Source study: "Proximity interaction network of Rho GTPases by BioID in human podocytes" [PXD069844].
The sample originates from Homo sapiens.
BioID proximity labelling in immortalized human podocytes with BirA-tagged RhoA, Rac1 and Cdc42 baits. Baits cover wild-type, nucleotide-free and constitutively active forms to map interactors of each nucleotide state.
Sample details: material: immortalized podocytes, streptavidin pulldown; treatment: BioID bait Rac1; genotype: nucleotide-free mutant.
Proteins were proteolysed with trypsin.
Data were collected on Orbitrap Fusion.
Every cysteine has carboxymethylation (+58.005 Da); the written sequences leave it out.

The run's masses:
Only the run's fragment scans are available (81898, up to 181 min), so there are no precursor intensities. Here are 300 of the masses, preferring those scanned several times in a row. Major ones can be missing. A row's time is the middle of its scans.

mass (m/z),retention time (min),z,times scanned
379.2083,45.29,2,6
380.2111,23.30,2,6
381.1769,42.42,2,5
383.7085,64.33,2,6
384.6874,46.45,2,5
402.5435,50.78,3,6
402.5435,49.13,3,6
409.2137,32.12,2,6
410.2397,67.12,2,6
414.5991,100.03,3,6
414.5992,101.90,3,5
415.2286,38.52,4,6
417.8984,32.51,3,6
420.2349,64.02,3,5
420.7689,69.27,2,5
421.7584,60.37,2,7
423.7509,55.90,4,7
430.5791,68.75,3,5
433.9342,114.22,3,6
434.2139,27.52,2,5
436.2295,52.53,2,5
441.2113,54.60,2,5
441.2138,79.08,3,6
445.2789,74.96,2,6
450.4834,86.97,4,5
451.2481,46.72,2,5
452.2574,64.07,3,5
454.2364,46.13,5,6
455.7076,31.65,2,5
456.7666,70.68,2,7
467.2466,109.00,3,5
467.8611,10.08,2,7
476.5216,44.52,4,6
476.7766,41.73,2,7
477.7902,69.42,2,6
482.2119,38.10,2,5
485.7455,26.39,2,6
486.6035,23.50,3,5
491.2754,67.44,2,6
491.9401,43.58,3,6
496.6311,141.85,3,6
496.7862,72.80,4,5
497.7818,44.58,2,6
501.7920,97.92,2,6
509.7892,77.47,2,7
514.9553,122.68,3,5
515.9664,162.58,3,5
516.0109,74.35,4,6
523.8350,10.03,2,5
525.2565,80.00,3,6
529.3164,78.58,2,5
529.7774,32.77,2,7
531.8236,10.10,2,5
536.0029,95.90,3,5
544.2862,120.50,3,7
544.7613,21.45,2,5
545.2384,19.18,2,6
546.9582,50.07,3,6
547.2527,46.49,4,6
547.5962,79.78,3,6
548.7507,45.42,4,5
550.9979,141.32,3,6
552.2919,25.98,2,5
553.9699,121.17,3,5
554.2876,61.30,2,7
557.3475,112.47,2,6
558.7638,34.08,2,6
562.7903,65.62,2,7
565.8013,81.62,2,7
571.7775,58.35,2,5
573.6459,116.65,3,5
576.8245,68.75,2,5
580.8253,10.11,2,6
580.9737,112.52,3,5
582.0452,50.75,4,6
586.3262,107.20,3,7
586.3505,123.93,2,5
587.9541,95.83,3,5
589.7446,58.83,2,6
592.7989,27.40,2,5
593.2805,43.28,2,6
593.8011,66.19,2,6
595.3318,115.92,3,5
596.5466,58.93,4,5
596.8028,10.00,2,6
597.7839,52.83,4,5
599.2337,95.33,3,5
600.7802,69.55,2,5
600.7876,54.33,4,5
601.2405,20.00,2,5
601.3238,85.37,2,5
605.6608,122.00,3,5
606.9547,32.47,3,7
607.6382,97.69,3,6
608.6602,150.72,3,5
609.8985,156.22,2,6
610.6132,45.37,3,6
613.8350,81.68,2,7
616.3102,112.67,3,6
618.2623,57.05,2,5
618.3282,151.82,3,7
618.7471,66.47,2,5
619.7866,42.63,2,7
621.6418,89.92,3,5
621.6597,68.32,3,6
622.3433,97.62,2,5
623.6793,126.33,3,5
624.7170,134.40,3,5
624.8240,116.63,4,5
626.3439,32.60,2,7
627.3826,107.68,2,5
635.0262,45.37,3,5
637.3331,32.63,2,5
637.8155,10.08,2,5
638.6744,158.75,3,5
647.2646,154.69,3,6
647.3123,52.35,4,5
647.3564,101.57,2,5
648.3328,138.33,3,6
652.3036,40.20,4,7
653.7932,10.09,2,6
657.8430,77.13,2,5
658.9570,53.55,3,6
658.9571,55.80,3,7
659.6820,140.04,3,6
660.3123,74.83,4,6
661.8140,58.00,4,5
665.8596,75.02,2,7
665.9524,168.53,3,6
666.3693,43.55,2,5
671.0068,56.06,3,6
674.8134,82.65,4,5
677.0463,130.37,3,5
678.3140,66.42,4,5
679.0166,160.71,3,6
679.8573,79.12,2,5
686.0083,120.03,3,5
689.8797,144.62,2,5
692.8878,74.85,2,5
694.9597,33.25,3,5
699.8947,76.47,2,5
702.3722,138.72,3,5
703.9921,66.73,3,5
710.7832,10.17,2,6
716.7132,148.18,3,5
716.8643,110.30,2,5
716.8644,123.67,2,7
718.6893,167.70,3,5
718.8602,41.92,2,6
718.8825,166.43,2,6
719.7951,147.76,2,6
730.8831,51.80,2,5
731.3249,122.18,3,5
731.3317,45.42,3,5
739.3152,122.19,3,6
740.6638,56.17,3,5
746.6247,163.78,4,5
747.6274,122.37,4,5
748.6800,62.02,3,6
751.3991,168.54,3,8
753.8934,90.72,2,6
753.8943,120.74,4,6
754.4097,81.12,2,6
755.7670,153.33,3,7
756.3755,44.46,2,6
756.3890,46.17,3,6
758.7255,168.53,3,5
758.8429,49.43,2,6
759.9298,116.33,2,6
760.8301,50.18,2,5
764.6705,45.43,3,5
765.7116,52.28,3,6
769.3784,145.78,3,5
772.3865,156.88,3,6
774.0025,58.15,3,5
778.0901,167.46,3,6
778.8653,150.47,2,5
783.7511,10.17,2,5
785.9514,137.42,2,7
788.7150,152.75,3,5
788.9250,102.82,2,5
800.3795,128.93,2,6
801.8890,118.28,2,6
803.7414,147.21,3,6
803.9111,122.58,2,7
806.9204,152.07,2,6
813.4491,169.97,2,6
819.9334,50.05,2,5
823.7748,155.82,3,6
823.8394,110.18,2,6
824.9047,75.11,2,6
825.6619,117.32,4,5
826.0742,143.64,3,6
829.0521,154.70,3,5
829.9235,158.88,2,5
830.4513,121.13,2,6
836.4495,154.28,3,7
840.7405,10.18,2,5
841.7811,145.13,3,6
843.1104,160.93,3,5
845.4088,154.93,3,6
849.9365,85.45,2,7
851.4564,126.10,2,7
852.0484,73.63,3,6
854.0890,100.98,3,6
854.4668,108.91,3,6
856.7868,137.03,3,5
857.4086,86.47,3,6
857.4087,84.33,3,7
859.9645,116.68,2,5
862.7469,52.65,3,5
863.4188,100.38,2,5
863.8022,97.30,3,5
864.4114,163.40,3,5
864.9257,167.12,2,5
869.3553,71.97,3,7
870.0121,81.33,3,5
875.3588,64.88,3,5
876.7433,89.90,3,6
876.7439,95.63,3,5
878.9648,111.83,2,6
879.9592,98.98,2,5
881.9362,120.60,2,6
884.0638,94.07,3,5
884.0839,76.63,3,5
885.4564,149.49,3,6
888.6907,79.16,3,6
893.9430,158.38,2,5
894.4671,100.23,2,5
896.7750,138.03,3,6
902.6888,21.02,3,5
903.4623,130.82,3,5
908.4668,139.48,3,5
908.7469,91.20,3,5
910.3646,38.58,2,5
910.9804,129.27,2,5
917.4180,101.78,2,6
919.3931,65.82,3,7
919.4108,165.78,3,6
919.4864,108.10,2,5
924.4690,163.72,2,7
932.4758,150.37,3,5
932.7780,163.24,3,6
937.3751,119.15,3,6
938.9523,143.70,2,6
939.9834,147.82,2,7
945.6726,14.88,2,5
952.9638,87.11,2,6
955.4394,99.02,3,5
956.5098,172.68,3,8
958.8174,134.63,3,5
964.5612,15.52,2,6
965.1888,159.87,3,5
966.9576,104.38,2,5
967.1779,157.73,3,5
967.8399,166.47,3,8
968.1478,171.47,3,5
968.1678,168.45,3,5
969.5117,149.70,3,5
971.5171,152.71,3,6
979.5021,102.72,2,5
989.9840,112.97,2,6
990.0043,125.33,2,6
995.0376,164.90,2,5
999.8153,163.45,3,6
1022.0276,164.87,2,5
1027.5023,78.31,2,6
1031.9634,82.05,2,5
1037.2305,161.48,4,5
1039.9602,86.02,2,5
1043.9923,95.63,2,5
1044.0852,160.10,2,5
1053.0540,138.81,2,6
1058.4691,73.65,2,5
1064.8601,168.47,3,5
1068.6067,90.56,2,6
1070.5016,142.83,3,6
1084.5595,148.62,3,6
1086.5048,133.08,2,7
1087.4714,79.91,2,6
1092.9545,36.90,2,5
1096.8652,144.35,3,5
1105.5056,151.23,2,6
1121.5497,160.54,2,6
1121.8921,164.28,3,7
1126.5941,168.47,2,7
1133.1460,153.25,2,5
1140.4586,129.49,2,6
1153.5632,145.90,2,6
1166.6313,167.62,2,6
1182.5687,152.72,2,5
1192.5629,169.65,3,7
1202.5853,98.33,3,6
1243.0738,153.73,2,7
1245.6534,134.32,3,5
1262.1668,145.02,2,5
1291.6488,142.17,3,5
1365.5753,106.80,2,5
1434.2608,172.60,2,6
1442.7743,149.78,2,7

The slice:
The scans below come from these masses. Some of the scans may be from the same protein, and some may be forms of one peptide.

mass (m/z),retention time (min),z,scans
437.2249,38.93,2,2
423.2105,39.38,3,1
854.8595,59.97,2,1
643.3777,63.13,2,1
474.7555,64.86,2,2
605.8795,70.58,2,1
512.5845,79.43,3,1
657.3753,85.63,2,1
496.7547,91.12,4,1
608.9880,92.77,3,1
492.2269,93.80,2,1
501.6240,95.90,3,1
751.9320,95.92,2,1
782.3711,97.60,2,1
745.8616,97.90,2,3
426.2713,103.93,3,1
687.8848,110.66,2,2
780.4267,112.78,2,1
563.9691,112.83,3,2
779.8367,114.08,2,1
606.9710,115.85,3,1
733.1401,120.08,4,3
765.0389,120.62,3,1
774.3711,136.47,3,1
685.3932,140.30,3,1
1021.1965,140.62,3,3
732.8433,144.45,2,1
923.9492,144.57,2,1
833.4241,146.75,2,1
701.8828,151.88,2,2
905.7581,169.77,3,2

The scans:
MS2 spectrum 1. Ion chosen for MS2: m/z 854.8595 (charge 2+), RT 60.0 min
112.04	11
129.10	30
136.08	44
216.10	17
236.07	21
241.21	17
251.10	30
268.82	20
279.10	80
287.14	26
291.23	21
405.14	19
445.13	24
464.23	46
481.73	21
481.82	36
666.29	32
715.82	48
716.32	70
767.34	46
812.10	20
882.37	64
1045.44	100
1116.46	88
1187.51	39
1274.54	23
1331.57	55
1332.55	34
Identified fragments: 464.23: y3; 666.29: y5; 767.34: y6; 882.37: y7; 1045.44: y8; 1116.46: y9; 1187.51: y10; 1274.54: y11; 1331.57: y12; 715.82: y13 2+; 279.10: b2; 251.10: a2; 216.10: internal-GSA; 287.14: internal-GSAA; 136.08: Imm-Y; 716.32: y13 2+ M+1
Proposed peptides: {"YDVGSAAYDTSDKCR": "confident"}
Protein: Synaptojanin-2 (SYNJ2, O15056)

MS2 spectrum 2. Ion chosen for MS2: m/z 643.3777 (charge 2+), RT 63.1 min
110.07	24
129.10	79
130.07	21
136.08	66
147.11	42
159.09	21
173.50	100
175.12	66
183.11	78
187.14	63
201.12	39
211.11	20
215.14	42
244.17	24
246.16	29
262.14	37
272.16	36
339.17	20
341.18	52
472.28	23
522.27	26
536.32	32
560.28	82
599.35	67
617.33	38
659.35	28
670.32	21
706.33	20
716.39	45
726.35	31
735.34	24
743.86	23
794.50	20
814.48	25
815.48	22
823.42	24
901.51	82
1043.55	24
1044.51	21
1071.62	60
Identified fragments: 175.12: y1; 599.35: y5; 814.48: y7; 901.51: y8; 1071.62: y10; 536.32: y10 2+; 215.14: b2; 272.16: b3; 472.28: b5; 187.14: a2; 244.17: a3
Proposed peptides: {"TLGLSSKPIVDR": "confident"}
Protein: Synaptojanin-2 (SYNJ2, O15056)

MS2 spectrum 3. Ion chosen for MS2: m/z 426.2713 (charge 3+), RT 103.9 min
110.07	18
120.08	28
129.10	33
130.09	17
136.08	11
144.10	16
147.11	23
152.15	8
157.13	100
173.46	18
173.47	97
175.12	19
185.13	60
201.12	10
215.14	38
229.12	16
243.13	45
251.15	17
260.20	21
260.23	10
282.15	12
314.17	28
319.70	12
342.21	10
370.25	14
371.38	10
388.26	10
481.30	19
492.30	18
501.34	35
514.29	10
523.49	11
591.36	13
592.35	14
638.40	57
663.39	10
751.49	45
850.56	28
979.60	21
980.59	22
Identified fragments: 147.11: y1; 260.20: y2; 388.26: y3; 501.34: y4; 638.40: y5; 319.70: y5 2+; 751.49: y6; 850.56: y7; 979.60: y8; 185.13: b2; 129.10: y1-H2O; 130.09: y1-NH3; 370.25: y3-H2O; 481.30: y8-H2O 2+; 157.13: a2; 201.12: internal-EV-CO; 215.14: internal-LE-CO; 229.12: internal-EV; 243.13: internal-LE; 251.15: internal-LH; 314.17: internal-ALE; 342.21: internal-LEV; 492.30: internal-LHLQ; 110.07: Imm-H
Proposed peptides: {"IALEVLHLQLK": "confident"}
Protein: Synaptojanin-2 (SYNJ2, O15056)

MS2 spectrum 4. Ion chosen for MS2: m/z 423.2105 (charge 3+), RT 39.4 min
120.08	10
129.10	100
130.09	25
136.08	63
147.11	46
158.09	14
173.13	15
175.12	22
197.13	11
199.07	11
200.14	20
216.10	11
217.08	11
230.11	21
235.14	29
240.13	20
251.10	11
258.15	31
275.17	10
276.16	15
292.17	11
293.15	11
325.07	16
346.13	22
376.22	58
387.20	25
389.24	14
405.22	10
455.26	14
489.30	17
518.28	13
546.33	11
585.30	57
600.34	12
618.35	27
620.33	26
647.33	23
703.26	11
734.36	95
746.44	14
Identified fragments: 147.11: y1; 275.17: y2; 376.22: y3; 489.30: y4; 618.35: y5; 746.44: y6; 455.26: y7 2+; 129.10: y1-H2O; 130.09: y1-NH3; 258.15: y2-NH3; 600.34: y5-H2O; 216.10: a2; 136.08: Imm-Y
Proposed peptides: {"NEDYKEITQK": "confident"}
Protein: Synaptojanin-2 (SYNJ2, O15056)

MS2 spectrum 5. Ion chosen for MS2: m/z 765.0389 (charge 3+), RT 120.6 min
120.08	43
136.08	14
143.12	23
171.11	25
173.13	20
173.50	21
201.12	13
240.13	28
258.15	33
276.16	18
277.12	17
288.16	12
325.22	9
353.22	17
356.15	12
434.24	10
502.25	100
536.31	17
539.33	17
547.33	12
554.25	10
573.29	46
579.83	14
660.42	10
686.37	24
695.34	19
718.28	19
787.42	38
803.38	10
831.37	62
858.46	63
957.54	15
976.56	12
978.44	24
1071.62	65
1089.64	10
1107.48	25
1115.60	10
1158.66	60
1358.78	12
Identified fragments: 276.16: y2; 502.25: y4; 573.29: y5; 686.37: y6; 787.42: y7; 858.46: y8; 957.54: y9; 1115.60: y11; 718.28: b6; 831.37: b7; 978.44: b8; 1107.48: b9; 554.25: b9 2+; 258.15: y2-H2O; 803.38: a7; 143.12: internal-VA-CO; 171.11: internal-VA; 173.13: internal-TV-CO; 201.12: internal-TV; 277.12: internal-FE; 356.15: internal-PEE; 120.08: Imm-F
Proposed peptides: {"GRDDCLLFEAGTVATLAPEEK": "confident"}
Protein: Synaptojanin-2 (SYNJ2, O15056)

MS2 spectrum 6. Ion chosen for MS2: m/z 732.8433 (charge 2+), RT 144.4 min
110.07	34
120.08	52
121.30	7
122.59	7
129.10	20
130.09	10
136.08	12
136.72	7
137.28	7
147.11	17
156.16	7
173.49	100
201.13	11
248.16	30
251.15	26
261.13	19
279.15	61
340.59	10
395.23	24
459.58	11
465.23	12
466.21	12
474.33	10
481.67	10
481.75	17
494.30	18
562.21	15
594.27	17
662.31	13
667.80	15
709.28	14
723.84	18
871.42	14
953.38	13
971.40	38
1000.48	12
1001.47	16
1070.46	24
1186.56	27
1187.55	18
Identified fragments: 147.11: y1; 248.16: y2; 395.23: y3; 494.30: y4; 871.42: y7; 1000.48: y8; 1186.56: y9; 662.31: y10 2+; 279.15: b2; 465.23: b3; 594.27: b4; 709.28: b5; 971.40: b7; 1070.46: b8; 129.10: y1-H2O; 130.09: y1-NH3; 261.13: b2-H2O; 953.38: b7-H2O; 251.15: a2; 723.84: parent-H2O 2+; 110.07: Imm-H; 120.08: Imm-F
Proposed peptides: {"(+27.99)-LHWEDFDVFTK": "probable"}
Protein: Synaptojanin-2 (SYNJ2, O15056)

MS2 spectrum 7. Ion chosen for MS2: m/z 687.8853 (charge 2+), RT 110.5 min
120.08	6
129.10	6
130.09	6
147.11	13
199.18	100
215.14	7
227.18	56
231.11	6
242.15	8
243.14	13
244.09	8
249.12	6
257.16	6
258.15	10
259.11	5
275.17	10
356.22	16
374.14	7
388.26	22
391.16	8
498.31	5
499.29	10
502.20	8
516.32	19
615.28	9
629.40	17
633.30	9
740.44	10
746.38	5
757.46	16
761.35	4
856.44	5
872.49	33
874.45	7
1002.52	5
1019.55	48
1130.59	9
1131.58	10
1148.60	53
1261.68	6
Identified fragments: 147.11: y1; 275.17: y2; 388.26: y3; 516.32: y4; 629.40: y5; 757.46: y6; 872.49: y7; 1019.55: y8; 1148.60: y9; 1261.68: y10; 227.18: b2; 356.22: b3; 746.38: b6; 129.10: y1-H2O; 130.09: y1-NH3; 257.16: y2-H2O; 258.15: y2-NH3; 498.31: y4-H2O; 499.29: y4-NH3; 740.44: y6-NH3; 1002.52: y8-NH3; 1130.59: y9-H2O; 1131.58: y9-NH3; 199.18: a2; 215.14: internal-LE-CO; 242.15: internal-QL; 243.14: internal-LE; 244.09: internal-DQ; 391.16: internal-FDQ; 120.08: Imm-F
Proposed peptides: {"LLEFDQLQLQK": "confident"}
Protein: Synaptojanin-2 (SYNJ2, O15056)

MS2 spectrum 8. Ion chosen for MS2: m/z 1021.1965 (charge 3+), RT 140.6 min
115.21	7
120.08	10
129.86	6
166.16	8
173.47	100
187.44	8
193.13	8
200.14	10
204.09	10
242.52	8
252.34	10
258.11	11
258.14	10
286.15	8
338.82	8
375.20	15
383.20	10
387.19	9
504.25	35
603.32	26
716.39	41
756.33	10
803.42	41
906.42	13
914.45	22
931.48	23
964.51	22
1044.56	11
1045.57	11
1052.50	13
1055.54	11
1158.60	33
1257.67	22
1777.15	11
Identified fragments: 716.39: y6; 803.42: y7; 931.48: y8; 1044.56: y9; 1158.60: y10; 1257.67: y11; 375.20: b3; 504.25: b4; 603.32: b5; 1052.50: b9; 258.14: y2-H2O; 387.19: y3-H2O; 914.45: y8-NH3; 906.42: b8-H2O; 258.11: internal-QE; 383.20: internal-GPLD; 120.08: Imm-F; 1045.57: y9 M+1
Proposed peptides: {"VFQEVSSFQGPLDATVVVNLQSPTLEEK": "probable"}
Protein: Synaptojanin-2 (SYNJ2, O15056)

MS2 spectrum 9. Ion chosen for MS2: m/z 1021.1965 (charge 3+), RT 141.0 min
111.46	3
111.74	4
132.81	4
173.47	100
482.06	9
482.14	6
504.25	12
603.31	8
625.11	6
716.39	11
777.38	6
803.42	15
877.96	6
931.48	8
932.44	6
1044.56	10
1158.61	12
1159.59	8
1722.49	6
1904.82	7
The same precursor as scan 8 and at about the same time. Shared peaks include that scan's b4, b5, y6, y7, y8, y9 and y10.
Identified fragments: 716.39: y6; 803.42: y7; 931.48: y8; 1044.56: y9; 1158.61: y10; 504.25: b4; 603.31: b5; 777.38: b7
Proposed peptides: {"VFQEVSSFQGPLDATVVVNLQSPTLEEK": "probable"}
Protein: Synaptojanin-2 (SYNJ2, O15056)

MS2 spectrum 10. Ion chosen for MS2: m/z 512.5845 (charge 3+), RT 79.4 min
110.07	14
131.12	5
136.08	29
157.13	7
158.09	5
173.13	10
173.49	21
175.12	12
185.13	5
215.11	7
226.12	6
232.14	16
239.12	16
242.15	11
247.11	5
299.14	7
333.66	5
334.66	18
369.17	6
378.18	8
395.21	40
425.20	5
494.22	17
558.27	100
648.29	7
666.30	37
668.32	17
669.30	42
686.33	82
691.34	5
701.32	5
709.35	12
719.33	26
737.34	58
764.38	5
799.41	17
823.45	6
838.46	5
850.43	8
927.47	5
Identified fragments: 175.12: y1; 232.14: y2; 395.21: y3; 558.27: y4; 686.33: y5; 799.41: y6; 927.47: y8; 239.12: b2; 425.20: b3; 666.30: b6; 333.66: b6 2+; 737.34: b7; 369.17: b7 2+; 850.43: b8; 158.09: y1-NH3; 215.11: y2-NH3; 378.18: y3-NH3; 669.30: y5-NH3; 691.34: y12-NH3 2+; 494.22: b4-H2O; 648.29: b6-H2O; 719.33: b7-H2O; 709.35: a7; 157.13: internal-AL-CO; 185.13: internal-AL; 226.12: internal-PGA; 242.15: internal-LQ; 110.07: Imm-H; 136.08: Imm-Y
Proposed peptides: {"HTWSPGALQYYGR": "confident"}
Protein: Synaptojanin-2 (SYNJ2, O15056)

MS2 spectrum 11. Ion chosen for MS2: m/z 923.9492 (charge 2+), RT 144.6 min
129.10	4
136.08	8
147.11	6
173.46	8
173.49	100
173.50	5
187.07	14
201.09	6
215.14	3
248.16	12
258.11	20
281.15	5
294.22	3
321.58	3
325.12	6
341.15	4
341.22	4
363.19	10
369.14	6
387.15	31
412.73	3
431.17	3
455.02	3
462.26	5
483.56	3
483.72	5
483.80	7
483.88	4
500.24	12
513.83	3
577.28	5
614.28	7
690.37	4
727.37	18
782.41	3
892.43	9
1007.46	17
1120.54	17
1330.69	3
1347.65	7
Identified fragments: 147.11: y1; 248.16: y2; 363.19: y3; 462.26: y4; 577.28: y5; 690.37: y6; 892.43: y8; 1007.46: y9; 1120.54: y10; 1347.65: y12; 201.09: b2; 258.11: b3; 387.15: b4; 500.24: b5; 614.28: b6; 727.37: b7; 129.10: y1-H2O; 369.14: b4-H2O; 187.07: internal-GE; 341.22: internal-LNL
Proposed peptides: {"(+27.99)-TAGELNLLDSDLDVDTK": "probable"}
Protein: Synaptojanin-2 (SYNJ2, O15056)

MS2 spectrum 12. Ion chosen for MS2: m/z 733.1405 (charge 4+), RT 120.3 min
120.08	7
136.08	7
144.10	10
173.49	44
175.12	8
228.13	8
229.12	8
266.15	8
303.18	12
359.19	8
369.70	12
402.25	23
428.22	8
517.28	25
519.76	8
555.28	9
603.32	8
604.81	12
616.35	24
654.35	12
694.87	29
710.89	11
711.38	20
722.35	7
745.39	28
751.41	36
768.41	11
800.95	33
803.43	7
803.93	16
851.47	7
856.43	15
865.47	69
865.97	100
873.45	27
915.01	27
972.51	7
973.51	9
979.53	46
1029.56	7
Identified fragments: 175.12: y1; 303.18: y3; 402.25: y4; 517.28: y5; 616.35: y6; 745.39: y7; 873.45: y8; 972.51: y9; 694.87: b13 2+; 751.41: b14 2+; 800.95: b15 2+; 865.47: b16 2+; 915.01: b17 2+; 979.53: b18 2+; 856.43: y8-NH3; 428.22: y8-H2O 2+; 228.13: internal-VQ; 229.12: internal-VE; 865.97: b16 2+ M+1
Proposed peptides: {"AELQASDHRPVLAIVEVEVQEVDVGAR": "confident"}
Protein: Synaptojanin-2 (SYNJ2, O15056)

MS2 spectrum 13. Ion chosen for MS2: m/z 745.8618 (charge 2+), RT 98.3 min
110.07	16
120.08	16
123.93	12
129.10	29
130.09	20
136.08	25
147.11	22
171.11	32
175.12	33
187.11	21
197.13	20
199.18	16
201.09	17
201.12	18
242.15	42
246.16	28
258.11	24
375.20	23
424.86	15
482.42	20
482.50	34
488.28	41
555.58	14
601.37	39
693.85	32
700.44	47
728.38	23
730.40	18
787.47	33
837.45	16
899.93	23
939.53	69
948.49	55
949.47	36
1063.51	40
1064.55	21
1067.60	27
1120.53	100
Identified fragments: 175.12: y1; 246.16: y2; 375.20: y3; 488.28: y4; 601.37: y5; 700.44: y6; 787.47: y7; 948.49: y8; 1063.51: y9; 1120.53: y10; 171.11: b2; 242.15: b3; 187.11: internal-SV; 201.09: internal-AE; 258.11: internal-GAE
Proposed peptides: {"LGAEGDCSVLLEAR": "confident"}
Protein: Synaptojanin-2 (SYNJ2, O15056)

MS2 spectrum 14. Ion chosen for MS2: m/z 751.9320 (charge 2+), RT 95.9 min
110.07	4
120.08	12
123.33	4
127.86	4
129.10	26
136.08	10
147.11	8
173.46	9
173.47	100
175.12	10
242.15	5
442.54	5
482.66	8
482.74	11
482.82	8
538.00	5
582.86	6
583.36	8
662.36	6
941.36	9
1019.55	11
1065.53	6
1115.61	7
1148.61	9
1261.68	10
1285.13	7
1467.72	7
Compared with scan 7, the neutral mass is about 128.09 Da heavier. Recurring here: scan 7's y1, y8, y9 and y10.
Identified fragments: 147.11: y1; 1019.55: y8; 1148.61: y9; 1261.68: y10; 1115.61: b9; 129.10: y1-H2O; 120.08: Imm-F
Proposed peptides: {"KLLEFDQLQLQK": "probable"}
Protein: Synaptojanin-2 (SYNJ2, O15056)

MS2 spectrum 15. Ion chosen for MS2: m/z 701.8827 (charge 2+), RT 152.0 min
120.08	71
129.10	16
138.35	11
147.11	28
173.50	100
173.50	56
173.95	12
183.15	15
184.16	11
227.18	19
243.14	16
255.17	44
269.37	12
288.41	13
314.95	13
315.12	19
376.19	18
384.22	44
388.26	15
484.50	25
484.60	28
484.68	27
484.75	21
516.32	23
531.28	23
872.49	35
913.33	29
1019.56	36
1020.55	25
Compared with scan 7, this peptide measures about 27.99 Da heavier. Recurring here: that scan's y1, y3, y4, y7 and y8. Moved by the same mass: that scan's b2 to 255.17, b3 to 384.22.
Identified fragments: 147.11: y1; 388.26: y3; 516.32: y4; 872.49: y7; 1019.56: y8; 255.17: b2; 384.22: b3; 531.28: b4; 129.10: y1-H2O; 227.18: a2; 243.14: internal-LE; 120.08: Imm-F
Proposed peptides: {"(+27.99)-LLEFDQLQLQK": "probable"}
Protein: Synaptojanin-2 (SYNJ2, O15056)

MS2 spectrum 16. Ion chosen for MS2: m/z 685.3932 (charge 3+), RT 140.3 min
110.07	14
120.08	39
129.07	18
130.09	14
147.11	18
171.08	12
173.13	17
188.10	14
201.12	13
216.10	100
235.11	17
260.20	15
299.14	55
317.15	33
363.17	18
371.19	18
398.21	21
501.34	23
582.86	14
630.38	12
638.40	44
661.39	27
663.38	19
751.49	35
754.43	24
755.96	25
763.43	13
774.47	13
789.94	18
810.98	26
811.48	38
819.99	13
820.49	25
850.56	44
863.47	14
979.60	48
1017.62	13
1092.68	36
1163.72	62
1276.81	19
Against scan 3, this peptide measures about 777.37 Da heavier. The peaks in common include that scan's y1, y2, y4, y5, y6, y7 and y8.
Identified fragments: 147.11: y1; 260.20: y2; 501.34: y4; 638.40: y5; 751.49: y6; 850.56: y7; 979.60: y8; 1092.68: y9; 1163.72: y10; 1276.81: y11; 755.96: y13 2+; 819.99: y14 2+; 216.10: b2; 317.15: b3; 130.09: y1-NH3; 810.98: y14-H2O 2+; 811.48: y14-NH3 2+; 299.14: b3-H2O; 398.21: b4-H2O; 188.10: a2; 173.13: internal-TV-CO; 201.12: internal-TV; 235.11: internal-SF; 363.17: internal-QSF; 110.07: Imm-H; 120.08: Imm-F; 820.49: y14 2+ M+1
Proposed peptides: {"TNTVQSFIALEVLHLQLK": "confident"}
Protein: Synaptojanin-2 (SYNJ2, O15056)

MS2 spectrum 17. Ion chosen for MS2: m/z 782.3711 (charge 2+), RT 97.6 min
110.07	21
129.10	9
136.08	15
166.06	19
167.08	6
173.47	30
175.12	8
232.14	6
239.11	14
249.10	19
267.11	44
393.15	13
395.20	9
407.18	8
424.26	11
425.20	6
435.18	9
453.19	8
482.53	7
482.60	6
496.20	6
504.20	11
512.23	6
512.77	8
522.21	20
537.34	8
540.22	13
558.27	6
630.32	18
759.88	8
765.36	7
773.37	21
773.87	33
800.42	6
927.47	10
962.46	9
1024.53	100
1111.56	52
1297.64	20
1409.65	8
Against scan 10, the neutral mass is about 28.00 Da heavier. Shared peaks include that scan's y1, y2, y3, y4 and y8. Moved by the same mass: scan 10's b2 to 267.11, b3 to 453.19.
Identified fragments: 175.12: y1; 232.14: y2; 395.20: y3; 558.27: y4; 927.47: y8; 1024.53: y9; 512.77: y9 2+; 1111.56: y10; 1297.64: y11; 166.06: b1; 267.11: b2; 453.19: b3; 540.22: b4; 249.10: b2-H2O; 435.18: b3-H2O; 522.21: b4-H2O; 239.11: a2; 425.20: a3; 512.23: a4; 773.37: parent-H2O 2+; 630.32: internal-PGALQY; 110.07: Imm-H; 136.08: Imm-Y; 773.87: parent-H2O 2+ M+1
Proposed peptides: {"(+27.99)-HTWSPGALQYYGR": "probable"}
Protein: Synaptojanin-2 (SYNJ2, O15056)

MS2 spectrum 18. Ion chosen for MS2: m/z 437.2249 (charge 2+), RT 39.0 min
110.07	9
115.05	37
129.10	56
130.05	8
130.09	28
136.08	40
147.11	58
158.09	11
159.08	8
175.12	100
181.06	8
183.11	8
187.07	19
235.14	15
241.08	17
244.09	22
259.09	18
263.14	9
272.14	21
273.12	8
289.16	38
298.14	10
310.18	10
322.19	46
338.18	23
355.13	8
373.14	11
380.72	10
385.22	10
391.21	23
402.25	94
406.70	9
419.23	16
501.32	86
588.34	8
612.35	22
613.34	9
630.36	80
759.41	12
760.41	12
Identified fragments: 175.12: y1; 289.16: y2; 402.25: y3; 501.32: y4; 630.36: y5; 759.41: y6; 115.05: b2; 244.09: b3; 373.14: b4; 158.09: y1-NH3; 272.14: y2-NH3; 385.22: y3-NH3; 612.35: y5-H2O; 355.13: b4-H2O; 159.08: internal-GE-CO; 187.07: internal-GE; 241.08: internal-EE-H2O; 259.09: internal-EE
Proposed peptides: {"GGEEVLNR": "confident"}
Protein: Synaptojanin-2 (SYNJ2, O15056)

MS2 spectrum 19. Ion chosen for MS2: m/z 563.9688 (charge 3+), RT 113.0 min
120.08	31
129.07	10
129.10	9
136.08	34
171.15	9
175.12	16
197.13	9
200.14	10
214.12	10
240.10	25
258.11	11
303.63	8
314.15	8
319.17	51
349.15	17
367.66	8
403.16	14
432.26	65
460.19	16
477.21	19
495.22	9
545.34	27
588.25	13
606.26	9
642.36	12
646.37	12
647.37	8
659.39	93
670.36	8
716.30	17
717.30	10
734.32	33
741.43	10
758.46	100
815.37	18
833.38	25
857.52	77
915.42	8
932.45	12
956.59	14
Identified fragments: 175.12: y1; 319.17: y3; 432.26: y4; 545.34: y5; 659.39: y6; 758.46: y7; 857.52: y8; 956.59: y9; 258.11: b2; 606.26: b5; 734.32: b6; 833.38: b7; 932.45: b8; 642.36: y6-NH3; 741.43: y7-NH3; 240.10: b2-H2O; 403.16: b3-H2O; 460.19: b4-H2O; 716.30: b6-H2O; 815.37: b7-H2O; 915.42: b8-NH3; 214.12: internal-VN; 314.15: internal-GQQ; 349.15: internal-QYG; 477.21: internal-QYGQ; 136.08: Imm-Y
Proposed peptides: {"EQYGQQVVVNLLGSR": "confident"}
Protein: Synaptojanin-2 (SYNJ2, O15056)

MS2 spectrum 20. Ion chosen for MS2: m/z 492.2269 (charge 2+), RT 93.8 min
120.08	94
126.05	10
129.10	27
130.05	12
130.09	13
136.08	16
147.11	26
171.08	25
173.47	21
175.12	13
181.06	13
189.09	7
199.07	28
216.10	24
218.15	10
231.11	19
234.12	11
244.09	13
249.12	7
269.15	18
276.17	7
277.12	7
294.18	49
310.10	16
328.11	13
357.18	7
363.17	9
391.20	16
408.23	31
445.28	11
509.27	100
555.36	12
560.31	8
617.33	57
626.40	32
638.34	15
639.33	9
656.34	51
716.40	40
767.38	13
Identified fragments: 147.11: y1; 294.18: y2; 408.23: y3; 509.27: y4; 656.34: y5; 199.07: b2; 328.11: b3; 129.10: y1-H2O; 130.09: y1-NH3; 276.17: y2-H2O; 391.20: y3-NH3; 638.34: y5-H2O; 767.38: y6-H2O; 181.06: b2-H2O; 310.10: b3-H2O; 171.08: a2; 216.10: internal-TN; 231.11: internal-FT-H2O; 249.12: internal-FT; 277.12: internal-EF; 363.17: internal-FTN; 120.08: Imm-F
Proposed peptides: {"(-17.03)-QSEFTNFK": "confident"}
Protein: Synaptojanin-2 (SYNJ2, O15056)

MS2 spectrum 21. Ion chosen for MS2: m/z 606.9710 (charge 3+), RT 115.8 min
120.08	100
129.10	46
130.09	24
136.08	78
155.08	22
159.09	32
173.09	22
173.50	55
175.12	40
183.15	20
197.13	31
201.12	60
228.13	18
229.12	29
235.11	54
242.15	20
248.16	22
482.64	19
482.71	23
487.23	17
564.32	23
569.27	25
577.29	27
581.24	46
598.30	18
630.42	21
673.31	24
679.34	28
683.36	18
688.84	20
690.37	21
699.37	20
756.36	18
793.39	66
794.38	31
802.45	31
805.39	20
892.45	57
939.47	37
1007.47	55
Relative to scan 11, this peptide measures about 27.99 Da lighter. The peaks in common include scan 11's y2, y5, y6 and y9. Moved by the same mass: scan 11's b2 to 173.09, b7 to 699.37.
Identified fragments: 248.16: y2; 577.29: y5; 690.37: y6; 805.39: y7; 1007.47: y9; 173.09: b2; 699.37: b7; 129.10: y1-H2O; 130.09: y1-NH3; 155.08: b2-H2O; 569.27: b6-NH3
Proposed peptides: {"TAGELNLLDSDLDVDTK": "probable"}
Protein: Synaptojanin-2 (SYNJ2, O15056)

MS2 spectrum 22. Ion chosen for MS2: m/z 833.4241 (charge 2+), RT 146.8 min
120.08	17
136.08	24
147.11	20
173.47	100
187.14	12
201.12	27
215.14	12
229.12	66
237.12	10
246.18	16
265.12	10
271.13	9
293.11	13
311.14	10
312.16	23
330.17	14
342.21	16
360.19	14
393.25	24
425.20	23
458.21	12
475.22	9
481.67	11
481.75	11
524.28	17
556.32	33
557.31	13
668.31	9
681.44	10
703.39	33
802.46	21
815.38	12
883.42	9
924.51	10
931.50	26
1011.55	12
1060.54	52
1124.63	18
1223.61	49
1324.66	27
Identified fragments: 147.11: y1; 246.18: y2; 393.25: y3; 556.32: y4; 703.39: y5; 802.46: y6; 931.50: y7; 1060.54: y8; 1223.61: y9; 1324.66: y10; 229.12: b2; 342.21: b3; 201.12: a2; 187.14: internal-LT-CO; 215.14: internal-LT; 237.12: internal-TY-CO; 265.12: internal-TY; 293.11: internal-YE; 311.14: internal-FY; 312.16: internal-DLT-H2O; 330.17: internal-DLT; 458.21: internal-FYF; 120.08: Imm-F; 136.08: Imm-Y
Proposed peptides: {"IDLTYEEVFYFVK": "confident"}
Protein: Synaptojanin-2 (SYNJ2, O15056)

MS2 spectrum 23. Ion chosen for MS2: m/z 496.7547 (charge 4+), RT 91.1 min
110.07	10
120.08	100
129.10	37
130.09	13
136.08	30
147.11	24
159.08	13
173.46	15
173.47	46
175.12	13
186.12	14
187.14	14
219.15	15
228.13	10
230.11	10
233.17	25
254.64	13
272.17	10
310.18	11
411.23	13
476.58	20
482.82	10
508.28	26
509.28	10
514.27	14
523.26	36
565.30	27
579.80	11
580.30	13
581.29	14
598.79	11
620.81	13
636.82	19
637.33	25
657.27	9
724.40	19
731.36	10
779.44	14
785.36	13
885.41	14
Identified fragments: 147.11: y1; 310.18: y2; 411.23: y3; 508.28: y4; 254.64: y4 2+; 565.30: y5; 523.26: b9 2+; 579.80: b10 2+; 636.82: b11 2+; 129.10: y1-H2O; 130.09: y1-NH3; 186.12: b3-H2O 2+; 233.17: a2; 228.13: internal-IN; 110.07: Imm-H; 120.08: Imm-F; 136.08: Imm-Y; 637.33: b11 2+ M+1
Proposed peptides: {"IFKDFHEGAINFGPTYK": "confident"}
Protein: Synaptojanin-2 (SYNJ2, O15056)

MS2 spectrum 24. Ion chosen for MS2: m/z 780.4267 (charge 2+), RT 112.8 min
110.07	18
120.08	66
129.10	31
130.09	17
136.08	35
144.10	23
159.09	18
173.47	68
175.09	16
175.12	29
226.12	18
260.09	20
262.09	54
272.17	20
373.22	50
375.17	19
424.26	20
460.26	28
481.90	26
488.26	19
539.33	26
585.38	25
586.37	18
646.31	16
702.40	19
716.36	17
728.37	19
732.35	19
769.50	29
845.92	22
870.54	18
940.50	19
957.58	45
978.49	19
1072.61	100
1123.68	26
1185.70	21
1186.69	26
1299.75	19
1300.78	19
Identified fragments: 175.12: y1; 272.17: y2; 373.22: y3; 585.38: y5; 769.50: y7; 870.54: y8; 957.58: y9; 1072.61: y10; 1185.70: y11; 262.09: b3; 375.17: b4; 488.26: b5; 424.26: b5-CH4SO; 460.26: a5
Proposed peptides: {"GGM(+15.99)LLDSTALLVTPR": "confident"}
Protein: Synaptojanin-2 (SYNJ2, O15056)

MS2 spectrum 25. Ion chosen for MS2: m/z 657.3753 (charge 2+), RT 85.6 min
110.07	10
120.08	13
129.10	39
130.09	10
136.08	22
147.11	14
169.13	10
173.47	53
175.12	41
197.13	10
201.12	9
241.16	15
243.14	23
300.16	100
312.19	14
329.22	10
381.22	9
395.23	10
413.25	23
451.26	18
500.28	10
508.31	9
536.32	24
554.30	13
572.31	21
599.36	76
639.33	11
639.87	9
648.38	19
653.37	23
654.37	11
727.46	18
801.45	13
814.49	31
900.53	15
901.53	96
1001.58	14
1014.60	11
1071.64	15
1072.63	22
Relative to scan 2, the neutral mass is about 28.00 Da heavier. Recurring here: scan 2's y1, y5, y7, y8, y10 and y10 2+. Shifted by that mass: scan 2's b2 to 243.14, b3 to 300.16, b5 to 500.28.
Identified fragments: 175.12: y1; 599.36: y5; 727.46: y6; 814.49: y7; 901.53: y8; 451.26: y8 2+; 1014.60: y9; 1071.64: y10; 536.32: y10 2+; 243.14: b2; 300.16: b3; 413.25: b4; 500.28: b5; 395.23: b4-H2O; 648.38: parent-H2O 2+; 201.12: internal-LS
Proposed peptides: {"(+27.99)-TLGLSSKPIVDR": "likely", "T(+27.99)LGLSSKPIVDR": "unlikely"}
Too few site-determining ions to place the modification firmly.
Protein: Synaptojanin-2 (SYNJ2, O15056)

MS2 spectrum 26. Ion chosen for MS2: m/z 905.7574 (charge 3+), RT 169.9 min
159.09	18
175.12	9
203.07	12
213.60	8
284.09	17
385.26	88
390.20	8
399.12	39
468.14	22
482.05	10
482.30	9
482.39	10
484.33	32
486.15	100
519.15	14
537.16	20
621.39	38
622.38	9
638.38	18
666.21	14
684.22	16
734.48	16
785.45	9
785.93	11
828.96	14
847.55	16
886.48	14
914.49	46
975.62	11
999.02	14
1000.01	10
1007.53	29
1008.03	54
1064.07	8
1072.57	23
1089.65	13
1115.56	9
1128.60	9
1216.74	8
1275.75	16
Identified fragments: 175.12: y1; 385.26: y3; 484.33: y4; 621.39: y5; 734.48: y6; 847.55: y7; 975.62: y8; 1089.65: y9; 1275.75: y10; 638.38: y10 2+; 785.45: y12 2+; 828.96: y13 2+; 914.49: y15 2+; 1007.53: y16 2+; 1115.56: y18 2+; 284.09: b3; 399.12: b4; 486.15: b5; 999.02: y16-NH3 2+; 468.14: b5-H2O; 684.22: b7-H2O; 203.07: internal-DS; 159.09: Imm-W; 1008.03: y16 2+ M+1
Proposed peptides: {"(-17.03)-QGDDSSEWGNSFFWNQLLHVPLR": "confident"}
Protein: Synaptojanin-2 (SYNJ2, O15056)

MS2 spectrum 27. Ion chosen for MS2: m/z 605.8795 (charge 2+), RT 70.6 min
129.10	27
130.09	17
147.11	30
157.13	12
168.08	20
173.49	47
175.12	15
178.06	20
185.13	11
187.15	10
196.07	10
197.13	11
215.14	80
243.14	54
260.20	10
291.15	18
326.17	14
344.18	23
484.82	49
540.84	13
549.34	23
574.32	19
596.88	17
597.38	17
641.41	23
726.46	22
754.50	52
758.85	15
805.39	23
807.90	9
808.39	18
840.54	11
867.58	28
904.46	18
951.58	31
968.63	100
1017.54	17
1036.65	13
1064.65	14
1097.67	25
Identified fragments: 147.11: y1; 260.20: y2; 641.41: y5; 754.50: y6; 867.58: y7; 968.63: y8; 484.82: y8 2+; 1097.67: y9; 549.34: y9 2+; 243.14: b2; 344.18: b3; 726.46: b6; 1064.65: b9; 129.10: y1-H2O; 130.09: y1-NH3; 326.17: b3-H2O; 215.14: a2; 1036.65: a9; 596.88: parent-H2O 2+; 597.38: parent-H2O 2+ M+1
Proposed peptides: {"LETLLRPQLK": "confident"}
Protein: Synaptojanin-2 (SYNJ2, O15056)

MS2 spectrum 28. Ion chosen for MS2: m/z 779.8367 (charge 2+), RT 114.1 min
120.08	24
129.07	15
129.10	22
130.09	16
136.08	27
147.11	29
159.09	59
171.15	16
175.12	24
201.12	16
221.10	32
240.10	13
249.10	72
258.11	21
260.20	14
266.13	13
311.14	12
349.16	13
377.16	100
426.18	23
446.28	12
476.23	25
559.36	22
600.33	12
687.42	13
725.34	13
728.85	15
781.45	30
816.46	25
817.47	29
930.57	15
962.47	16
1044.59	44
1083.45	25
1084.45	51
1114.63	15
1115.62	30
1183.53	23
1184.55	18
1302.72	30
Identified fragments: 147.11: y1; 260.20: y2; 559.36: y4; 1083.45: y8; 249.10: b2; 377.16: b3; 476.23: b4; 129.10: y1-H2O; 130.09: y1-NH3; 221.10: a2; 349.16: a3; 159.09: Imm-W
Proposed peptides: {"(-17.03)-QHQVSCCDWLLK": "confident"}
Protein: Synaptojanin-2 (SYNJ2, O15056)
Likely also present: EQWANLEQLSAIR, charge 2, m/z 779.40; its peaks: 175.12: y1; 258.11: b2; 446.28: y4; 687.42: y6; 816.46: y7; 1114.63: y10

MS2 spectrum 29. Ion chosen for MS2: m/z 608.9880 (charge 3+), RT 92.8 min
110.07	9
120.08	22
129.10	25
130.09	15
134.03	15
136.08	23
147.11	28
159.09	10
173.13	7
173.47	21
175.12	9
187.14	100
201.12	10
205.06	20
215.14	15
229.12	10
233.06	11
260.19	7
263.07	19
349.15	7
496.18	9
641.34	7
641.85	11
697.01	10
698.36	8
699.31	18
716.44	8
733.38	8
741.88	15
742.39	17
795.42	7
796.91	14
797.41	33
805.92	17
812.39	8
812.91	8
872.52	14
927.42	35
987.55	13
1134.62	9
Identified fragments: 147.11: y1; 260.19: y2; 716.44: y6; 872.52: y8; 987.55: y9; 1134.62: y10; 641.34: y11 2+; 698.36: y12 2+; 741.88: y13 2+; 805.92: y14 2+; 215.14: b2; 129.10: y1-H2O; 130.09: y1-NH3; 733.38: y13-NH3 2+; 796.91: y14-H2O 2+; 797.41: y14-NH3 2+; 187.14: a2; 349.15: internal-SNF; 120.08: Imm-F; 641.85: y11 2+ M+1; 742.39: y13 2+ M+1
Proposed peptides: {"TIQSNFFDGVKQEAIK": "confident"}
Protein: Synaptojanin-2 (SYNJ2, O15056)

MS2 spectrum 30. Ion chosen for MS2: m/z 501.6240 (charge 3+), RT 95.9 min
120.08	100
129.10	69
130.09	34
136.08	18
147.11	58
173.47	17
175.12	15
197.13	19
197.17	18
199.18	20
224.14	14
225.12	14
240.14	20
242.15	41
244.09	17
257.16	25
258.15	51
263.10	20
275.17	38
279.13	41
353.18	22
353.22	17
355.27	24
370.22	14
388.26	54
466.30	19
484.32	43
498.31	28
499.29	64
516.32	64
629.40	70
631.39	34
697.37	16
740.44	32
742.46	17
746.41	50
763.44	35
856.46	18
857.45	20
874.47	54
Against scan 7, this peptide measures about 128.09 Da heavier. The peaks in common include scan 7's y1, y2, y3, y4 and y5. Shifted by that mass: that scan's b2 to 355.27 (b3 here), b3 to 484.32 (b4 here), b6 to 874.47 (b7 here).
Identified fragments: 147.11: y1; 275.17: y2; 388.26: y3; 516.32: y4; 629.40: y5; 355.27: b3; 484.32: b4; 631.39: b5; 746.41: b6; 874.47: b7; 129.10: y1-H2O; 130.09: y1-NH3; 257.16: y2-H2O; 258.15: y2-NH3; 498.31: y4-H2O; 499.29: y4-NH3; 740.44: y6-NH3; 466.30: b4-H2O; 856.46: b7-H2O; 857.45: b7-NH3; 242.15: internal-QL; 244.09: internal-DQ; 263.10: internal-FD; 120.08: Imm-F
Proposed peptides: {"KLLEFDQLQLQK": "confident"}
Protein: Synaptojanin-2 (SYNJ2, O15056)

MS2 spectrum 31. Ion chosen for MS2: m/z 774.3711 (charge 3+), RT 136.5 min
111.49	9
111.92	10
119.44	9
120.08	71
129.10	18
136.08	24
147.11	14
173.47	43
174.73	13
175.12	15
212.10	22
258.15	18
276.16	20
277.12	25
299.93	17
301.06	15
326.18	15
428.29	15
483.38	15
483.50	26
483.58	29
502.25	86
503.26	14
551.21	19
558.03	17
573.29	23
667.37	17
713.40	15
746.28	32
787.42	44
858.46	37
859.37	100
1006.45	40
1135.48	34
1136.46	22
Compared with scan 5, the neutral mass is about 28.00 Da heavier. The peaks in common include that scan's y2, y4, y5, y7 and y8. Shifted by that mass: scan 5's b6 to 746.28, b7 to 859.37, b8 to 1006.45, b9 to 1135.48.
Identified fragments: 147.11: y1; 276.16: y2; 502.25: y4; 573.29: y5; 787.42: y7; 858.46: y8; 746.28: b6; 859.37: b7; 1006.45: b8; 1135.48: b9; 129.10: y1-H2O; 258.15: y2-H2O; 277.12: internal-FE; 120.08: Imm-F
Proposed peptides: {"(+27.99)-GRDDCLLFEAGTVATLAPEEK": "likely"}
Protein: Synaptojanin-2 (SYNJ2, O15056), if the peptide is right

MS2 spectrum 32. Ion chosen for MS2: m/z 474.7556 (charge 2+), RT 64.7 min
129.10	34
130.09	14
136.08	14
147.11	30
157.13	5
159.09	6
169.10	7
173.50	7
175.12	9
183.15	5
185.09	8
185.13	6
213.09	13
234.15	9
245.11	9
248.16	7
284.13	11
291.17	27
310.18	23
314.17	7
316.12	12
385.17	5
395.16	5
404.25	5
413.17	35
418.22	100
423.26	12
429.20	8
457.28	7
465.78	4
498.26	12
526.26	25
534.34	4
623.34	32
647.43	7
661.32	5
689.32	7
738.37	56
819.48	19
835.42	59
Identified fragments: 147.11: y1; 310.18: y2; 423.26: y3; 623.34: y5; 738.37: y6; 835.42: y7; 418.22: y7 2+; 526.26: b5; 129.10: y1-H2O; 130.09: y1-NH3; 183.15: a2; 498.26: a5; 185.09: internal-PD-CO; 213.09: internal-PD; 284.13: internal-PDA; 314.17: internal-AEI; 316.12: internal-DAE; 413.17: internal-PDAE; 429.20: internal-DAEI; 689.32: internal-PDAEIY; 136.08: Imm-Y
Proposed peptides: {"IPDAEIYK": "confident"}
Protein: Synaptojanin-2 (SYNJ2, O15056)

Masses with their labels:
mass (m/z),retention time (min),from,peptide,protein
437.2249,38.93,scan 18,GGEEVLNR,SYNJ2
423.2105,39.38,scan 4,NEDYKEITQK,SYNJ2
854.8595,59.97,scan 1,YDVGSAAYDTSDKCR,SYNJ2
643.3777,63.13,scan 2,TLGLSSKPIVDR,SYNJ2
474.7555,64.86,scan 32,IPDAEIYK,SYNJ2
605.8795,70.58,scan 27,LETLLRPQLK,SYNJ2
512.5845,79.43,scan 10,HTWSPGALQYYGR,SYNJ2
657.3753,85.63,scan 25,(+27.99)-TLGLSSKPIVDR (site uncertain),SYNJ2
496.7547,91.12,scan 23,IFKDFHEGAINFGPTYK,SYNJ2
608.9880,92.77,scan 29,TIQSNFFDGVKQEAIK,SYNJ2
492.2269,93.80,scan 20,(-17.03)-QSEFTNFK,SYNJ2
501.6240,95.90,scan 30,KLLEFDQLQLQK,SYNJ2
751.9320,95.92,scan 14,KLLEFDQLQLQK,SYNJ2
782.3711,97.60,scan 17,(+27.99)-HTWSPGALQYYGR,SYNJ2
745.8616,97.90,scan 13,LGAEGDCSVLLEAR,SYNJ2
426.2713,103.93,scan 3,IALEVLHLQLK,SYNJ2
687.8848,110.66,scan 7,LLEFDQLQLQK,SYNJ2
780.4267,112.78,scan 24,GGM(+15.99)LLDSTALLVTPR,SYNJ2
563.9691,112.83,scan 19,EQYGQQVVVNLLGSR,SYNJ2
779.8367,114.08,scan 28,(-17.03)-QHQVSCCDWLLK,SYNJ2
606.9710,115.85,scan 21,TAGELNLLDSDLDVDTK,SYNJ2
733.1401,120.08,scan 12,AELQASDHRPVLAIVEVEVQEVDVGAR,SYNJ2
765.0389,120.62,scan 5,GRDDCLLFEAGTVATLAPEEK,SYNJ2
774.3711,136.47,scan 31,(+27.99)-GRDDCLLFEAGTVATLAPEEK (uncertain),"SYNJ2, if the peptide is right"
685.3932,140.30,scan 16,TNTVQSFIALEVLHLQLK,SYNJ2
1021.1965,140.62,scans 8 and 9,VFQEVSSFQGPLDATVVVNLQSPTLEEK,SYNJ2
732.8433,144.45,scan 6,(+27.99)-LHWEDFDVFTK,SYNJ2
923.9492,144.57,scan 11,(+27.99)-TAGELNLLDSDLDVDTK,SYNJ2
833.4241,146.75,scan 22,IDLTYEEVFYFVK,SYNJ2
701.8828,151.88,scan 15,(+27.99)-LLEFDQLQLQK,SYNJ2
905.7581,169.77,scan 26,(-17.03)-QGDDSSEWGNSFFWNQLLHVPLR,SYNJ2

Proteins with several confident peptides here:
- Scans 1, 2, 3, 4, 5, 6, 7, 8, 9, 10, 11, 12, 13, 14, 15, 16, 17, 18, 19, 20, 21, 22, 23, 24, 25, 26, 27, 28, 29, 30 and 32: 25 peptides of Synaptojanin-2 (SYNJ2, O15056). These scans cover residues 13-47, 91-98, 149-183, 293-315, 349-369, 393-422, 467-482, 498-512, 521-528, 697-706, 731-743, 749-760, 765-796, 816-832, 835-874 and 877-904 of its 1496 residues. Scan 31 may belong here too.